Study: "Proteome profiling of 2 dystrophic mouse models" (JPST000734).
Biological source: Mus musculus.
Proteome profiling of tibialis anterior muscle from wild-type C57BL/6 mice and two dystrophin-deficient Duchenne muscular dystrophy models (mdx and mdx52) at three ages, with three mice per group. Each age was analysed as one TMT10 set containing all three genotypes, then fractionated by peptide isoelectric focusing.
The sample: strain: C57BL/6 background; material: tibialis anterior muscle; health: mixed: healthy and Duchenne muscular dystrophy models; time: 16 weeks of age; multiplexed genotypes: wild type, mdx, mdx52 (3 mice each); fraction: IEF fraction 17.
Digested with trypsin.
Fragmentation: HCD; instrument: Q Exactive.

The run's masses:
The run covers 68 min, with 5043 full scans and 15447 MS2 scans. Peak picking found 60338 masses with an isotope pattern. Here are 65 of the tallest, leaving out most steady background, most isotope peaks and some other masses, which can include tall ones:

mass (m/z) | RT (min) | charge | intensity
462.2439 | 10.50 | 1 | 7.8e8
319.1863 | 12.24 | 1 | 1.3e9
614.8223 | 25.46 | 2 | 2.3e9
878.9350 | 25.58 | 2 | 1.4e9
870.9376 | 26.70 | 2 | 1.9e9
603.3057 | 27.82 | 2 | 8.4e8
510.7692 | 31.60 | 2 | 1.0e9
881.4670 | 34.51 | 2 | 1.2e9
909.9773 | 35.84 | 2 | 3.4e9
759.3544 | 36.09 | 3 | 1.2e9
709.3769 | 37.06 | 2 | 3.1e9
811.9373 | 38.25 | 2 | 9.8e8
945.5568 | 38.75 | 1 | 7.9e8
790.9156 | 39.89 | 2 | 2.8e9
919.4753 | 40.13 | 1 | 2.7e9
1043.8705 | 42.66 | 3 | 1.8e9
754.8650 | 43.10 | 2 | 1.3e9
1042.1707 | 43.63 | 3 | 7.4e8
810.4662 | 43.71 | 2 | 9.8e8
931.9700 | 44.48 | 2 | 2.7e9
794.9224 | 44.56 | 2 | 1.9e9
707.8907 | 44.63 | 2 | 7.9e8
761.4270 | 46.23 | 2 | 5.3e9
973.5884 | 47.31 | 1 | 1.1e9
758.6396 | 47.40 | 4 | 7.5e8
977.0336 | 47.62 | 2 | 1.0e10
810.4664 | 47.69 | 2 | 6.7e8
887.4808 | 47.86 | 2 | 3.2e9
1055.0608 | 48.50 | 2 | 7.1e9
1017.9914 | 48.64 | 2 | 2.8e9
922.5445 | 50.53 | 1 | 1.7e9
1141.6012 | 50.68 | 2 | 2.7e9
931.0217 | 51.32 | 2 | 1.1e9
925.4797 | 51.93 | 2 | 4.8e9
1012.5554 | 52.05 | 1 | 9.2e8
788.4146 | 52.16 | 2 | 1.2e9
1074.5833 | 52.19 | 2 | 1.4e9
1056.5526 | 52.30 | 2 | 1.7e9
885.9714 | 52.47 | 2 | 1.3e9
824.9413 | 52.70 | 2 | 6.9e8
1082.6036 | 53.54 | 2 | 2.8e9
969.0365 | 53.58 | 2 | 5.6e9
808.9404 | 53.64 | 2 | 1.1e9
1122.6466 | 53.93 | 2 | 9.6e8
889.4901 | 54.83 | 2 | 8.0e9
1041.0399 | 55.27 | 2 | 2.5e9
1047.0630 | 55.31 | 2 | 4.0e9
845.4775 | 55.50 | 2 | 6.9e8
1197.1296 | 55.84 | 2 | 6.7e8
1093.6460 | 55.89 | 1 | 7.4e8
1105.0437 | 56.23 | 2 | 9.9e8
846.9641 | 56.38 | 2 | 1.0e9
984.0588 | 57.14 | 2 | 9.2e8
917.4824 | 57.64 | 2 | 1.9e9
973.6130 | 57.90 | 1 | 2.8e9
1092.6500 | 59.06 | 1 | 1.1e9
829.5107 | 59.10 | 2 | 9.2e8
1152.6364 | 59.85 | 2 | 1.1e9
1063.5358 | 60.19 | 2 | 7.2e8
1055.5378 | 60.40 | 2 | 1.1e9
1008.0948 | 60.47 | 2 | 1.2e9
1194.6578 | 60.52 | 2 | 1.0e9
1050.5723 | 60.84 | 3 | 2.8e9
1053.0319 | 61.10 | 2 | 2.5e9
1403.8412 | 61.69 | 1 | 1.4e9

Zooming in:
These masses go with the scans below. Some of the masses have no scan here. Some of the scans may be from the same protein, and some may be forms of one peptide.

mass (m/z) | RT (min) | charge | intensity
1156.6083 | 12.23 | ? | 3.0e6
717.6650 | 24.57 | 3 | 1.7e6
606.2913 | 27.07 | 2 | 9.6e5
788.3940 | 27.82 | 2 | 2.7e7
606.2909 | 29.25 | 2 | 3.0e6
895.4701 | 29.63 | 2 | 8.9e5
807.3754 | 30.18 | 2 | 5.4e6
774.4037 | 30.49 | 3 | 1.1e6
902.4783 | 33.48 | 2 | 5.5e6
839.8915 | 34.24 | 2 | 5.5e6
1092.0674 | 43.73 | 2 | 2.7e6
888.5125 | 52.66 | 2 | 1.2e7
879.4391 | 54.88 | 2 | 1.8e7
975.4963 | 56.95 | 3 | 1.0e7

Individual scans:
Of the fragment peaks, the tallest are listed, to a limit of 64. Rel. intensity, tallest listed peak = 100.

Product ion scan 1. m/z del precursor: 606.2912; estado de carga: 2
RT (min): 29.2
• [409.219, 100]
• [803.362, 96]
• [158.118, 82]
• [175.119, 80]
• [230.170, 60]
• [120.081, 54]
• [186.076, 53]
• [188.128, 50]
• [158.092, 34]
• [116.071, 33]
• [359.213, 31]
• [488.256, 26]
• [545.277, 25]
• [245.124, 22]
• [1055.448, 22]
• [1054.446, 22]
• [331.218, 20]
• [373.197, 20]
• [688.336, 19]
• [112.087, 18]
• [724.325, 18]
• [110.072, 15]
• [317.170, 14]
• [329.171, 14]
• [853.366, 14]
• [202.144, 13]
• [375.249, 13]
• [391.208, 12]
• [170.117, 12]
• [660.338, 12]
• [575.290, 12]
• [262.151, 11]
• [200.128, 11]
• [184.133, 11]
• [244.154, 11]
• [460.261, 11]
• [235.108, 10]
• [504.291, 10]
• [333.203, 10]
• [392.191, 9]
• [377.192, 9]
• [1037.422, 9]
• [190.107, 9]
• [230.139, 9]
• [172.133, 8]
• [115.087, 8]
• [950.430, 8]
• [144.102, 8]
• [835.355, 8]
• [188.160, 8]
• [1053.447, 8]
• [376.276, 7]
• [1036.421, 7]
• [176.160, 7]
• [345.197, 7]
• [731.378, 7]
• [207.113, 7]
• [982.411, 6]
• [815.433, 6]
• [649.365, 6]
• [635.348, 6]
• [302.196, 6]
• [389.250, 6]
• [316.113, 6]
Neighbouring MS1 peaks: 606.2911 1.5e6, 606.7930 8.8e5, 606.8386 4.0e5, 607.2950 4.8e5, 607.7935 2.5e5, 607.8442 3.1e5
Peak labels:
409.219,y(3)
803.362,b(5)
175.119,y(1)
230.170,cleaved tag
120.081,imm(F)
158.092,y(1)-17
359.213,b(1)
488.256,b(2)
545.277,b(3)
245.124,y(2)-17
331.218,a(1)
112.087,imm(R-17)
724.325,y(6)
853.366,y(7)
391.208,y(3)-18
262.151,y(2)
460.261,a(2)
235.108,internal FS
392.191,y(3)-17
950.430,b(6)
835.355,y(7)-18
207.113,internal FS-28
316.113,internal EGE
Best hit: (tmt)-EEGEEFSR
Confidence: very strong, 99%
Source protein: a variant or close relative of Histidine rich calcium binding protein (Hrc, G5E8J6)

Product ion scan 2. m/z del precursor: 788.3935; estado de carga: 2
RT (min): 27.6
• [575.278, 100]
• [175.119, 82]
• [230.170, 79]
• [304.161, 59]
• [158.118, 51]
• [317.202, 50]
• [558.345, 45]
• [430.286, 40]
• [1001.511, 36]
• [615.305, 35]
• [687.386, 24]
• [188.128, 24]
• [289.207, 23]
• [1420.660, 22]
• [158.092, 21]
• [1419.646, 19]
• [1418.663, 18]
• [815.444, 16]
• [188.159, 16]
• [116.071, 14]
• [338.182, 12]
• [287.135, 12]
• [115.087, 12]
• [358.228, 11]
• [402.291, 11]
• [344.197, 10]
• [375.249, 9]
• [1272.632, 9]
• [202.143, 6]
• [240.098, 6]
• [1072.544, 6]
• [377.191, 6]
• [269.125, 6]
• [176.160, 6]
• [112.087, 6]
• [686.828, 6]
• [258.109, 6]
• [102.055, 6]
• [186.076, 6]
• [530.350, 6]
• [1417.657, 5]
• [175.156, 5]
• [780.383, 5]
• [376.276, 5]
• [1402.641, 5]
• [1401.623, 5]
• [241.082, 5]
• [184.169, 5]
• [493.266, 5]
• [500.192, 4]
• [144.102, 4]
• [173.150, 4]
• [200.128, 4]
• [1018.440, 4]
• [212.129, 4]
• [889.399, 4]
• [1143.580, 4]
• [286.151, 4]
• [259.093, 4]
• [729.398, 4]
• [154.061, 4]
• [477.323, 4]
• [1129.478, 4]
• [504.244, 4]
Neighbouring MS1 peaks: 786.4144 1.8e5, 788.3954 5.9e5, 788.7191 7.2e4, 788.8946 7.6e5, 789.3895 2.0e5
Peak labels:
575.278,y(5)
175.119,y(1)
230.170,cleaved tag
304.161,y(2)
317.202,b(1)
558.345,b(3)
430.286,b(2)
1001.511,b(7)
687.386,b(4)
289.207,a(1)
158.092,y(1)-17
815.444,b(5)
287.135,y(2)-17
402.291,a(2)
1272.632,b(10)
240.098,internal QE-18
1072.544,b(8)
112.087,imm(R-17)
258.109,internal QE
102.055,imm(E)
530.350,a(3)
241.082,internal EE-18
1018.440,y(9)
889.399,y(8)
1143.580,b(9)
286.151,y(2)-18
259.093,internal EE
1129.478,y(10)-17
504.244,y(4)
Best hit: (tmt)-SLQEQADAAEER
Confidence: very strong, 99%
Source protein: Tropomyosin 1, alpha (Tpm1, E9Q455)

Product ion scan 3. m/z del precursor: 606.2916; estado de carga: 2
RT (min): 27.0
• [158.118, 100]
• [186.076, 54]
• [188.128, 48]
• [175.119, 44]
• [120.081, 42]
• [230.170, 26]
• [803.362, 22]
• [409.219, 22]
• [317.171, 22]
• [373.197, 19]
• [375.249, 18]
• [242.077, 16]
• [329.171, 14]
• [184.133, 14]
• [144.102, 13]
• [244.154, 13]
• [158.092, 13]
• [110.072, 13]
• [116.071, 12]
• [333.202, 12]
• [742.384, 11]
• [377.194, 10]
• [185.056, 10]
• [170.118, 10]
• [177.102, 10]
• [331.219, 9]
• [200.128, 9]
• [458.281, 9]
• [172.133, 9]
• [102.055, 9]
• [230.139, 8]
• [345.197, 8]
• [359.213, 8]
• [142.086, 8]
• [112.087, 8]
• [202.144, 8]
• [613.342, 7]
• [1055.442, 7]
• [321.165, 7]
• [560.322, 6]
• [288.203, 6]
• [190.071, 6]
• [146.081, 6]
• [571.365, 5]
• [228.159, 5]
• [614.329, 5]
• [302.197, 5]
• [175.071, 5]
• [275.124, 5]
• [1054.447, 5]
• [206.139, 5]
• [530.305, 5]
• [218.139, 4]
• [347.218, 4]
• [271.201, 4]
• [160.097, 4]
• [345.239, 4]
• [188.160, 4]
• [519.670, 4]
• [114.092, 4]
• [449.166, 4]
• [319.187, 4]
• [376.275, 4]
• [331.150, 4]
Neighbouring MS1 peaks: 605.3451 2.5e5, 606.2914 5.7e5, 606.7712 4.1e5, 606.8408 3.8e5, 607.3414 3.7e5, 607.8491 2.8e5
Peak labels: no ion series assigned
Best hit: unassigned

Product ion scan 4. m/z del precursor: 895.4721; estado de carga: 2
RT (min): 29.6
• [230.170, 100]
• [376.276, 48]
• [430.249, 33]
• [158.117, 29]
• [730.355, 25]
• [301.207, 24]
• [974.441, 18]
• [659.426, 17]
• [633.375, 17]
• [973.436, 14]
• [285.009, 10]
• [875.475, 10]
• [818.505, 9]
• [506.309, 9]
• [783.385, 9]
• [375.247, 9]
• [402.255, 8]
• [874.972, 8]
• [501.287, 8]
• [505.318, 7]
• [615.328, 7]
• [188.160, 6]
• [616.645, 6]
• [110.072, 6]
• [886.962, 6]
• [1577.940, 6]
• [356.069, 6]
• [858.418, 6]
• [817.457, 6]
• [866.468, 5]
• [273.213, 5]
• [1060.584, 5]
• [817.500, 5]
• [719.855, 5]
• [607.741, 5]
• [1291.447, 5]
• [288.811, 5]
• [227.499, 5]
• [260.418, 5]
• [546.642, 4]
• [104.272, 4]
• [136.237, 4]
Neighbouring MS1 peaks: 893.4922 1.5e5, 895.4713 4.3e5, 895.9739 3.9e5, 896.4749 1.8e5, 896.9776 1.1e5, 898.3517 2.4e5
Peak labels:
230.170,cleaved tag
376.276,y(1)
430.249,b(2)
730.355,b(5)
301.207,b(1)
633.375,y(3)
973.436,b(7)
402.255,a(2)
501.287,b(3)
505.318,y(2)
615.328,b(4)
886.962,parent-17(2+)
858.418,b(6)
273.213,a(1)
1060.584,y(7)
817.500,y(5)
Best hit: (tmt)-AEANDQDAIQEK(tmt)
Confidence: very strong, 99%
Source protein: Myotilin (Myot, Q9JIF9)

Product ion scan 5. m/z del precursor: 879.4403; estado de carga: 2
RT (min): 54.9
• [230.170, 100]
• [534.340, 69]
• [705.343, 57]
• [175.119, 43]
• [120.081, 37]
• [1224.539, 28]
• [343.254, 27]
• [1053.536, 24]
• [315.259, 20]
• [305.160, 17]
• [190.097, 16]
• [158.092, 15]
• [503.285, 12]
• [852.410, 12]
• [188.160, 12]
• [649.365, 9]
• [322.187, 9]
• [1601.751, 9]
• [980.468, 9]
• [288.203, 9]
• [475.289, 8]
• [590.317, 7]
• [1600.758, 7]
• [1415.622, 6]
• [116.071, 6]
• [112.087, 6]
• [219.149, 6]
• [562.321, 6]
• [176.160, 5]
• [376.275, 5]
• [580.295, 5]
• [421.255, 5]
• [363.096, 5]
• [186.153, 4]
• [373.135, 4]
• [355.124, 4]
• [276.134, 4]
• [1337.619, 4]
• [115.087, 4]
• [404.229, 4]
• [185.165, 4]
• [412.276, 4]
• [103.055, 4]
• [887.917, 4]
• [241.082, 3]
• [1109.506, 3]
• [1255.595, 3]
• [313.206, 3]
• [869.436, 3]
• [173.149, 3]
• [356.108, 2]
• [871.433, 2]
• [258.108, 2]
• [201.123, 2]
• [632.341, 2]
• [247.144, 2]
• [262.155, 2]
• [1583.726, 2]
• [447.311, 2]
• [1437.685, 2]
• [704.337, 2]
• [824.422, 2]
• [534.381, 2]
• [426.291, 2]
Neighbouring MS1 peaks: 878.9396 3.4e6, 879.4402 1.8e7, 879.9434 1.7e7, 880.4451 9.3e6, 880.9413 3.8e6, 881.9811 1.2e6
Peak labels:
230.170,cleaved tag
534.340,y(4)
705.343,b(4)
175.119,y(1)
120.081,imm(F)
1224.539,b(8)
343.254,b(1)
1053.536,y(8)
315.259,a(1)
305.160,y(2)-17
158.092,y(1)-17
503.285,b(2)
852.410,b(5)
649.365,y(5)
322.187,y(2)
980.468,b(6)
475.289,a(2)
590.317,b(3)
1415.622,y(11)
112.087,imm(R-17)
219.149,internal VF-28
562.321,a(3)
421.255,y(3)
363.096,internal C(cam)SD
373.135,internal QED
355.124,internal QED-18
276.134,internal FQ
1337.619,b(9)
404.229,y(3)-17
1109.506,b(7)
1255.595,y(10)
258.108,internal QE
632.341,y(5)-17
247.144,internal VF
824.422,a(5)
Best hit: (tmt)-LC(cam)SDFQEDIVFR
Confidence: very strong, 99%
Source protein: Mitofusin-1 (Mfn1, Q811U4)

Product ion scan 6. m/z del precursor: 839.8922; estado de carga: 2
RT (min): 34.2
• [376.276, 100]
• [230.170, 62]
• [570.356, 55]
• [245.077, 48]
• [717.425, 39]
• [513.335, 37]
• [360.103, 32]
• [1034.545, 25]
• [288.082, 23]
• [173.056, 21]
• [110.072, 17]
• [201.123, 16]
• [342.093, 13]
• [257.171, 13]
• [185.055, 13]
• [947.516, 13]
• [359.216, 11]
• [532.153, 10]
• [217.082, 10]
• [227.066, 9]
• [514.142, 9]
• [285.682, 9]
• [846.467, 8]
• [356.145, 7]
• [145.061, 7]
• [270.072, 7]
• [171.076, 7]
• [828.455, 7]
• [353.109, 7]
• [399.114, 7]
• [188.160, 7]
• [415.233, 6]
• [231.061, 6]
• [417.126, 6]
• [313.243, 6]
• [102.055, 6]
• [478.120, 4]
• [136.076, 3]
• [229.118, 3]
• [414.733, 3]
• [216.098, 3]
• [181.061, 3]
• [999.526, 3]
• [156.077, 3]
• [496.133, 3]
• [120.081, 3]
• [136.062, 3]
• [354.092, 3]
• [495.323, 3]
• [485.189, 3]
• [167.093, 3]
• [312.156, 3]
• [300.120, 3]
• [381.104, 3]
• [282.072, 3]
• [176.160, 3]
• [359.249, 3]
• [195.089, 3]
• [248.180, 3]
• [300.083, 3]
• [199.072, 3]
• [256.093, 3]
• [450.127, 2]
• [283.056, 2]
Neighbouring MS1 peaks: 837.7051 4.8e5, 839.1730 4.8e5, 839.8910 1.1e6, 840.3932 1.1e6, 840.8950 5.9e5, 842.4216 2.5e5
Peak labels:
376.276,y(1)
230.170,cleaved tag
570.356,y(3)
245.077,internal DE
717.425,y(4)
513.335,y(2)
360.103,internal DDE
1034.545,y(7)
288.082,b(3)
173.056,b(2)
110.072,imm(H)
201.123,internal IS
342.093,internal DDE-18
947.516,y(6)
532.153,b(5)
217.082,internal DE-28
227.066,internal DE-18
514.142,b(5)-18
846.467,y(5)
145.061,a(2)
270.072,b(3)-18
828.455,y(5)-18
399.114,b(4)-18
231.061,internal DD
417.126,b(4)
102.055,imm(E)
229.118,internal DI
120.081,imm(F)
495.323,y(2)-18
167.093,internal GH-28
359.249,y(1)-17
195.089,internal GH
Best hit: GDDEDISTEFGHK(tmt)
Confidence: very strong, 99%
Source protein: Histidine rich calcium binding protein (Hrc, G5E8J6)

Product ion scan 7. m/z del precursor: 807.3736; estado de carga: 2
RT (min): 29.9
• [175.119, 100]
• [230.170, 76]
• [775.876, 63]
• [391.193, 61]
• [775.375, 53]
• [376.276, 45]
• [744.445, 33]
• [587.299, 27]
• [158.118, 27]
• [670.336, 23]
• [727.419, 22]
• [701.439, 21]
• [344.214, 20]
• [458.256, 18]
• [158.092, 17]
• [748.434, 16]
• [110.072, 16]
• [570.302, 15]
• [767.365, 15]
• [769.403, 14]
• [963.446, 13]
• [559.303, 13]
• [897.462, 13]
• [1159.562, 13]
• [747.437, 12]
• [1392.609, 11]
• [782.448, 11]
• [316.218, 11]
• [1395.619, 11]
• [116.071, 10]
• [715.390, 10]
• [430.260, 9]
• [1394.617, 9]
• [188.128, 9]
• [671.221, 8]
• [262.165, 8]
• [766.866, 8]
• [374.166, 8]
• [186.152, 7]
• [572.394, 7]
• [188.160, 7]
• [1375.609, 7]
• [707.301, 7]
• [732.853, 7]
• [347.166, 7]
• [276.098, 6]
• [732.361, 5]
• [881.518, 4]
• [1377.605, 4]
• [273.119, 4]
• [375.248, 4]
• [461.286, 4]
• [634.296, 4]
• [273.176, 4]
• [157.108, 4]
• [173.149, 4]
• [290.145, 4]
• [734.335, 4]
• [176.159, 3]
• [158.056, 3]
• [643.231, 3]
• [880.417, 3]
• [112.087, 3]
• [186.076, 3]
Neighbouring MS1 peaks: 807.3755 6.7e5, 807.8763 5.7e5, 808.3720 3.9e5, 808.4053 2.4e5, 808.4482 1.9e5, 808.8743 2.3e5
Peak labels:
175.119,y(1)
230.170,cleaved tag
775.876,parent-64(2+)+i
391.193,y(3)
775.375,parent-64(2+)
587.299,b(3)
670.336,b(4)-64
344.214,b(1)
458.256,b(2)
158.092,y(1)-17
769.403,b(5)-64
559.303,a(3)
897.462,b(6)-64
1159.562,b(8)-64
316.218,a(1)
430.260,a(2)
374.166,y(3)-17
273.119,y(2)-17
157.108,y(1)-18
290.145,y(2)
734.335,b(4)
880.417,y(7)
112.087,imm(R-17)
Best hit: (tmt)-NNEM(ox)VQFN(deam)TDR
Confidence: strong, 95%
Source protein: Myotilin (Myot, Q9JIF9)

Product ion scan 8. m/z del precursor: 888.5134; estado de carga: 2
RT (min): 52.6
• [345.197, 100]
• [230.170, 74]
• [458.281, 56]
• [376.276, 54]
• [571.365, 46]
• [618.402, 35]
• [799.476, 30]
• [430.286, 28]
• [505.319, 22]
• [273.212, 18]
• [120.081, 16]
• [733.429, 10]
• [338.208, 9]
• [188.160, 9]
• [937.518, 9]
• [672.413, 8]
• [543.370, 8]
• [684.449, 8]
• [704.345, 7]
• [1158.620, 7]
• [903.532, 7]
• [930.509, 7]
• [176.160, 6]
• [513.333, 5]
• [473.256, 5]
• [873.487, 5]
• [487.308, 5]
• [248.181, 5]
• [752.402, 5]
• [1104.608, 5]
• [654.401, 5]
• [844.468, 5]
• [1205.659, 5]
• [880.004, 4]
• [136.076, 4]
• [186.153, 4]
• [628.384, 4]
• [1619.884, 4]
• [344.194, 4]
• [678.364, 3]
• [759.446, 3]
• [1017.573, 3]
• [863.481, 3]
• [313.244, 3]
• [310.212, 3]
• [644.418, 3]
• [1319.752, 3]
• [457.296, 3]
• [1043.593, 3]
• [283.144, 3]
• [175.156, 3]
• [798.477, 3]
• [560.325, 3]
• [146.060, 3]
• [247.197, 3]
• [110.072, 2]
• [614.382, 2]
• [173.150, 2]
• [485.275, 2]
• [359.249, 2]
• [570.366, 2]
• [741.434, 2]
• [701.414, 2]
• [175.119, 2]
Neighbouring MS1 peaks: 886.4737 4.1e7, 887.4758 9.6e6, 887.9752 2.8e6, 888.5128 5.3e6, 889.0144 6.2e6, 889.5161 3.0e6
Peak labels:
345.197,b(1)
230.170,cleaved tag
458.281,b(2)
376.276,y(1)
571.365,b(3)
618.402,y(3)
430.286,a(2)
505.319,y(2)
733.429,y(4)
672.413,b(4)
543.370,a(3)
1158.620,b(9)
903.532,y(6)
930.509,b(7)
873.487,b(6)
487.308,y(2)-18
1104.608,y(8)
654.401,b(4)-18
1205.659,y(9)
880.004,parent-17(2+)
759.446,b(5)
1017.573,y(7)
644.418,a(4)
1043.593,b(8)
359.249,y(1)-17
741.434,b(5)-18
Best hit: (tmt)-DILTSNGIDIEK(tmt)
Confidence: very strong, 99%
Source protein: Apolipoprotein D (Apod, P51910)

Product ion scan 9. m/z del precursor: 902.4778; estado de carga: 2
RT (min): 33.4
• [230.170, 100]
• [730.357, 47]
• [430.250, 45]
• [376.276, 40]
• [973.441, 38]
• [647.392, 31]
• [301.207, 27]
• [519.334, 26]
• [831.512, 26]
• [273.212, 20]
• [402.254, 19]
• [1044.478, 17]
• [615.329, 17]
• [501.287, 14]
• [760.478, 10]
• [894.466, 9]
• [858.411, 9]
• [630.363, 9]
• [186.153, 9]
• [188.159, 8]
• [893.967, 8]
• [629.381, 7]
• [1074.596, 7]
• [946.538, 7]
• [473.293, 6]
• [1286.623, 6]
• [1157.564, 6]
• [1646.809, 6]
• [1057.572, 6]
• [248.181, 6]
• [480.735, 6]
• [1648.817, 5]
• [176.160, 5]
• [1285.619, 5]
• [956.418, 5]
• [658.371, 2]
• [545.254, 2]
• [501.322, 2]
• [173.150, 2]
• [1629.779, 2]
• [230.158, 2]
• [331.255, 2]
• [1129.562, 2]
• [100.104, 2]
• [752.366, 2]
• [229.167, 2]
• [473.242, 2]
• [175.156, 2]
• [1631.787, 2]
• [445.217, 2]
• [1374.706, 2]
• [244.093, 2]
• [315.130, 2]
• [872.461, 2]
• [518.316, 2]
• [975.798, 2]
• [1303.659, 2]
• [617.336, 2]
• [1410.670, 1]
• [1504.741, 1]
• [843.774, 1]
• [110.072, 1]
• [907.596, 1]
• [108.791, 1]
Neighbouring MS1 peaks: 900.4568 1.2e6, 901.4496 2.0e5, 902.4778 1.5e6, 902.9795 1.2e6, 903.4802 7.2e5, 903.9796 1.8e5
Relative to scan 4, this peptide measures about 14.01 Da heavier. Shared peaks include that scan's b(1), b(2), b(3), b(4), b(5), b(6), b(7) and y(1). Moved by the same mass: that scan's y(2) to 519.334, y(3) to 647.392, y(5) to 831.512, y(7) to 1074.596.
Peak labels:
230.170,cleaved tag
730.357,b(5)
430.250,b(2)
376.276,y(1)
973.441,b(7)
647.392,y(3)
301.207,b(1)
519.334,y(2)
831.512,y(5)
273.212,a(1)
402.254,a(2)
1044.478,b(8)
615.329,b(4)
501.287,b(3)
760.478,y(4)
894.466,parent-17(2+)+i
858.411,b(6)
630.363,y(3)-17
893.967,parent-17(2+)
629.381,y(3)-18
1074.596,y(7)
946.538,y(6)
473.293,a(3)
1286.623,b(10)+i
1157.564,b(9)
1057.572,y(7)-17
1285.619,b(10)
956.418,b(7)-17
501.322,y(2)-18
1129.562,a(9)
1374.706,y(10)
244.093,internal DQ
315.130,internal EAN
1303.659,y(9)
1410.670,b(11)-18
Best hit: (tmt)-AEANDQDAIQE(me)K(tmt)
Confidence: strong, 90%
Source protein: Myotilin (Myot, Q9JIF9)

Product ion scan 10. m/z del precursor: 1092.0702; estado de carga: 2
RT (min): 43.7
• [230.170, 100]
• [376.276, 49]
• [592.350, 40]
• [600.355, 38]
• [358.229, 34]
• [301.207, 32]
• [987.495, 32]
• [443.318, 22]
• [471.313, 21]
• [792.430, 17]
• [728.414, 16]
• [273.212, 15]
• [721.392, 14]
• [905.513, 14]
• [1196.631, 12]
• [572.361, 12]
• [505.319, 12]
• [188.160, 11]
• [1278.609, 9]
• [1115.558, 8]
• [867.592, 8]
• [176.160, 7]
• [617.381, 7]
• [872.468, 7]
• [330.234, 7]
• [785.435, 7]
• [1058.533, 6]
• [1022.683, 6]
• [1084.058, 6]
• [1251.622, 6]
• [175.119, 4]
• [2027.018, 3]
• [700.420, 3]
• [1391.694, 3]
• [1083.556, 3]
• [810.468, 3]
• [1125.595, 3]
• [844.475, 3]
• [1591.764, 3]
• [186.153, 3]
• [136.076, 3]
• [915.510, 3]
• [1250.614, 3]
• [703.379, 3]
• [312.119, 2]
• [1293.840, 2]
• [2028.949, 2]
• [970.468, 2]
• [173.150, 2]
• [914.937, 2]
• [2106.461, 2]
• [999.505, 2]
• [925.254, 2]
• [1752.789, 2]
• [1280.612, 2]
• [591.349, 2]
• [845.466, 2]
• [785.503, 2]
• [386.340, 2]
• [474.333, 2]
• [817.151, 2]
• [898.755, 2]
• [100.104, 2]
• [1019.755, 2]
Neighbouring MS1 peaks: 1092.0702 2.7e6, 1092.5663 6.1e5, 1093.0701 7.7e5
Peak labels:
230.170,cleaved tag
376.276,y(1)
592.350,y(3)
600.355,b(4)
358.229,b(2)
301.207,b(1)
987.495,b(8)
443.318,a(3)
471.313,b(3)
792.430,y(5)
728.414,b(5)
273.212,a(1)
721.392,y(4)
905.513,y(6)
1196.631,y(9)
572.361,a(4)
505.319,y(2)
1278.609,b(11)
1115.558,b(10)
872.468,b(7)
330.234,a(2)
785.435,b(6)
1058.533,b(9)
1084.058,parent-17(2+)+i
700.420,a(5)
1391.694,b(12)
1083.556,parent-17(2+)
1125.595,y(8)
844.475,a(7)
136.076,imm(Y)
1250.614,a(11)
703.379,y(4)-18
970.468,b(8)-17
Best hit: (tmt)-AGLEQGSDAGYLAESQ(deam)K(tmt)
Confidence: very strong, 99%
Source protein: Trifunctional enzyme subunit alpha, mitochondrial (Hadha, Q8BMS1)

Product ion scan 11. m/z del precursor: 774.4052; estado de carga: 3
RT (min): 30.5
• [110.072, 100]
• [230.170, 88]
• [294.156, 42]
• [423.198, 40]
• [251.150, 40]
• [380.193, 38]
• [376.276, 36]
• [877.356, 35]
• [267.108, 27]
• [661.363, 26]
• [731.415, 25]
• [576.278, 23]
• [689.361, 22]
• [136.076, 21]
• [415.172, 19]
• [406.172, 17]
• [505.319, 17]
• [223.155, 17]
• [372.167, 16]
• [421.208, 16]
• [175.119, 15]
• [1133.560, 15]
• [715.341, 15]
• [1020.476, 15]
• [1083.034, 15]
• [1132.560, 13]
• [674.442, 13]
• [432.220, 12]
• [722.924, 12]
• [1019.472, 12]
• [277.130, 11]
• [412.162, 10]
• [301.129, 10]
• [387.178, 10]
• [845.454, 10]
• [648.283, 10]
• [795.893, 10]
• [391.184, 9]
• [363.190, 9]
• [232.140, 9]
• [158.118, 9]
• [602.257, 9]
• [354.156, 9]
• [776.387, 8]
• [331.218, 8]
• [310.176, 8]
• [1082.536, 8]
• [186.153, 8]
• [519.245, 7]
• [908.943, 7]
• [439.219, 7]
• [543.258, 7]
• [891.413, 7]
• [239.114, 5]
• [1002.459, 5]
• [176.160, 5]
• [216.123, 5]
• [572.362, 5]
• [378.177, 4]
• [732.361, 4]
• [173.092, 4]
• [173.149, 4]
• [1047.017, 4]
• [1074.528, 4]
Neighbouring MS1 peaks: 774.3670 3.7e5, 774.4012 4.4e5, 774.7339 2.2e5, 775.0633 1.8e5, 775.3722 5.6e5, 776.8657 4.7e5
Peak labels:
230.170,cleaved tag
376.276,y(1)
877.356,b(6)
731.415,y(4)
505.319,y(2)
722.924,y(8)(2+)
845.454,y(5)
648.283,b(3)
795.893,b(10)(2+)
519.245,b(2)
908.943,b(12)(2+)
Best hit: (tmt)-C(cam)Q(deam)EGGDIK(tmt)ENPEEK(tmt)
Confidence: very strong, 99%
Source protein: Junctophilin-1 (Jph1, Q9ET80)

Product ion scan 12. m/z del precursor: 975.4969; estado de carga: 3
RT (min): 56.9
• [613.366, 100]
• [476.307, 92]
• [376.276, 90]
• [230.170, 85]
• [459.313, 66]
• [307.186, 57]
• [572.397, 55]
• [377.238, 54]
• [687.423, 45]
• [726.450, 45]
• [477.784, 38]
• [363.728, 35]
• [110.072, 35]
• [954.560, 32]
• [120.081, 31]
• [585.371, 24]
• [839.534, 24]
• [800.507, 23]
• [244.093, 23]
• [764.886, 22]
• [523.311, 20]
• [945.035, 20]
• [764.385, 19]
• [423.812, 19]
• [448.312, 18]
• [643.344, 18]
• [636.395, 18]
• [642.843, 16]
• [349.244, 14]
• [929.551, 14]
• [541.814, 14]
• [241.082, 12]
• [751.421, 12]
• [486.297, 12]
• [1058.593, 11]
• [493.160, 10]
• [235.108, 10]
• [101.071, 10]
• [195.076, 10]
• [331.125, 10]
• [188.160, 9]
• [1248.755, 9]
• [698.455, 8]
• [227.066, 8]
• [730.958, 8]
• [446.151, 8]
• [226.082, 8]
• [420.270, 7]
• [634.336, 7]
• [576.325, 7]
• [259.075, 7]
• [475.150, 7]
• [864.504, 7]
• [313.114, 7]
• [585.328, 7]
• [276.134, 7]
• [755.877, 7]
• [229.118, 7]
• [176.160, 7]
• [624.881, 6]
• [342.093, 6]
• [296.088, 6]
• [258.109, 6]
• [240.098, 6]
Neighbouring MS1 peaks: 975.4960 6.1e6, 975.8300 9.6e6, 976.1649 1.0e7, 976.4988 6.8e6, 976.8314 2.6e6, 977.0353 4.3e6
Peak labels:
613.366,b(3)
476.307,b(2)
376.276,y(1)
230.170,cleaved tag
459.313,y(2)-64
307.186,b(3)(2+)
572.397,y(3)-64
377.238,b(1)
687.423,y(4)-64
726.450,b(4)
477.784,b(6)(2+)
363.728,b(4)(2+)
110.072,imm(H)
954.560,b(6)
120.081,imm(F)
585.371,a(3)
839.534,b(5)
800.507,y(5)-64
244.093,internal DQ
764.886,b(11)(2+)+i
523.311,y(2)
764.385,b(11)(2+)
448.312,a(2)
643.344,b(9)(2+)+i
636.395,y(3)
642.843,b(9)(2+)
349.244,a(1)
929.551,y(6)-64
541.814,b(7)(2+)
751.421,y(4)
1058.593,y(7)-64
101.071,imm(Q)
331.125,internal DQS
698.455,a(4)
446.151,internal DQSD
420.270,b(5)(2+)
634.336,b(9)-17(2+)
576.325,b(8)-18(2+)
864.504,y(5)
313.114,internal DQS-18
585.328,b(8)(2+)
276.134,internal FQ
755.877,b(11)-17(2+)
229.118,internal LD
258.109,internal QE
240.098,internal QE-18
Best hit: (tmt)-FVHLLDQSDQDFQEELDLM(ox)K(tmt)
Confidence: very strong, 99%
Source protein: Ras GTPase-activating-like protein IQGAP1 (Iqgap1, Q9JKF1)

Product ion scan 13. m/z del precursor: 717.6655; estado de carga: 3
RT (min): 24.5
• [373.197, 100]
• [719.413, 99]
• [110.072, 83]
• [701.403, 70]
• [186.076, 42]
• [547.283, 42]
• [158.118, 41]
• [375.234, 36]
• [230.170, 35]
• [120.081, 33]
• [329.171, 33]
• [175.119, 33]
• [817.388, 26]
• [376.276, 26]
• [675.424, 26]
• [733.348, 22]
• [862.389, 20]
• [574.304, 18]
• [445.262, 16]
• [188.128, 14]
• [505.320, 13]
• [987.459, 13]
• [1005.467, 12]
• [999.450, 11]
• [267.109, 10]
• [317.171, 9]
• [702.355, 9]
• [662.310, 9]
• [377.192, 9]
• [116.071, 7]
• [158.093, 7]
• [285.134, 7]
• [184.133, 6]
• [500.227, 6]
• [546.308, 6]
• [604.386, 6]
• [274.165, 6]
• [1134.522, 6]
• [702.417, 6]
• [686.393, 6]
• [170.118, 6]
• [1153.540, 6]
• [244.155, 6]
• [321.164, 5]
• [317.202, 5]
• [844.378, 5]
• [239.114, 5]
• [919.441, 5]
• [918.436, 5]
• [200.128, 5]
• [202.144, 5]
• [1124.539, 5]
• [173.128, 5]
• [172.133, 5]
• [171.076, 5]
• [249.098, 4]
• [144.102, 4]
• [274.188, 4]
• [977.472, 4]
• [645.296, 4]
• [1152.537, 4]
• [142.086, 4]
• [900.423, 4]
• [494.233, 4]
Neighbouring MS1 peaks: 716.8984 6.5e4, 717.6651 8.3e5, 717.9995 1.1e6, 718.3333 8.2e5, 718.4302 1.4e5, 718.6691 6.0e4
Peak labels:
110.072,imm(H)
547.283,y(5)
375.234,y(3)
230.170,cleaved tag
120.081,imm(F)
175.119,y(1)
817.388,b(5)
733.348,y(7)
862.389,y(8)
574.304,b(3)
445.262,b(2)
987.459,b(7)-18
1005.467,b(7)
999.450,y(9)
267.109,internal HE
702.355,b(4)
662.310,y(6)
158.093,y(1)-17
285.134,internal FH
500.227,y(9)(2+)
546.308,a(3)
1134.522,b(8)-18
1153.540,b(8)+i
317.202,b(1)
844.378,y(8)-18
239.114,internal HE-28
919.441,b(6)+i
918.436,b(6)
1124.539,a(8)
249.098,internal HE-18
274.188,y(2)
977.472,a(7)
645.296,b(9)(2+)
1152.537,b(8)
900.423,b(6)-18
Best hit: (tmt)-SQEQDTSFHEAN(deam)GDTVR
Confidence: very strong, 99%
Source protein: Serine/threonine/tyrosine-interacting-like protein 2 (Styxl2, Q148W8)

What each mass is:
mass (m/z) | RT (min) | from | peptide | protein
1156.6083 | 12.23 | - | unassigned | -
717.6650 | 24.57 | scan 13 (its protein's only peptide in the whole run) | (tmt)-SQEQDTSFHEAN(deam)GDTVR | Styxl2 (rests on one peptide)
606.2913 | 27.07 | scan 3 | unassigned | -
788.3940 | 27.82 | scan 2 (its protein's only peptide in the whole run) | (tmt)-SLQEQADAAEER | Tpm1 (rests on one peptide)
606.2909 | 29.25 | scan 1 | (tmt)-EEGEEFSR | a variant or close relative of Hrc
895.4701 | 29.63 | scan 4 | (tmt)-AEANDQDAIQEK(tmt) | Myot
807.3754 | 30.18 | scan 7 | (tmt)-NNEM(ox)VQFN(deam)TDR | Myot
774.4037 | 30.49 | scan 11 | (tmt)-C(cam)Q(deam)EGGDIK(tmt)ENPEEK(tmt) | Jph1
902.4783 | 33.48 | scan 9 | (tmt)-AEANDQDAIQE(me)K(tmt) | Myot
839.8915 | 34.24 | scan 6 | GDDEDISTEFGHK(tmt) | Hrc
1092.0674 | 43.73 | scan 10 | (tmt)-AGLEQGSDAGYLAESQ(deam)K(tmt) | Hadha
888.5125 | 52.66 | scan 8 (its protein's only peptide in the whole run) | (tmt)-DILTSNGIDIEK(tmt) | Apod (rests on one peptide)
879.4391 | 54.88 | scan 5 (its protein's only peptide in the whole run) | (tmt)-LC(cam)SDFQEDIVFR | Mfn1 (rests on one peptide)
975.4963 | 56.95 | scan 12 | (tmt)-FVHLLDQSDQDFQEELDLM(ox)K(tmt) | Iqgap1

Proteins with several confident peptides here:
- Scans 1 and 6: 2 peptides of Histidine rich calcium binding protein (Hrc, G5E8J6) or of its close relatives.
- Scans 4, 7 and 9: 2 peptides of Myotilin (Myot, Q9JIF9). These scans cover residues 233-244 and 383-393 of its 496 residues.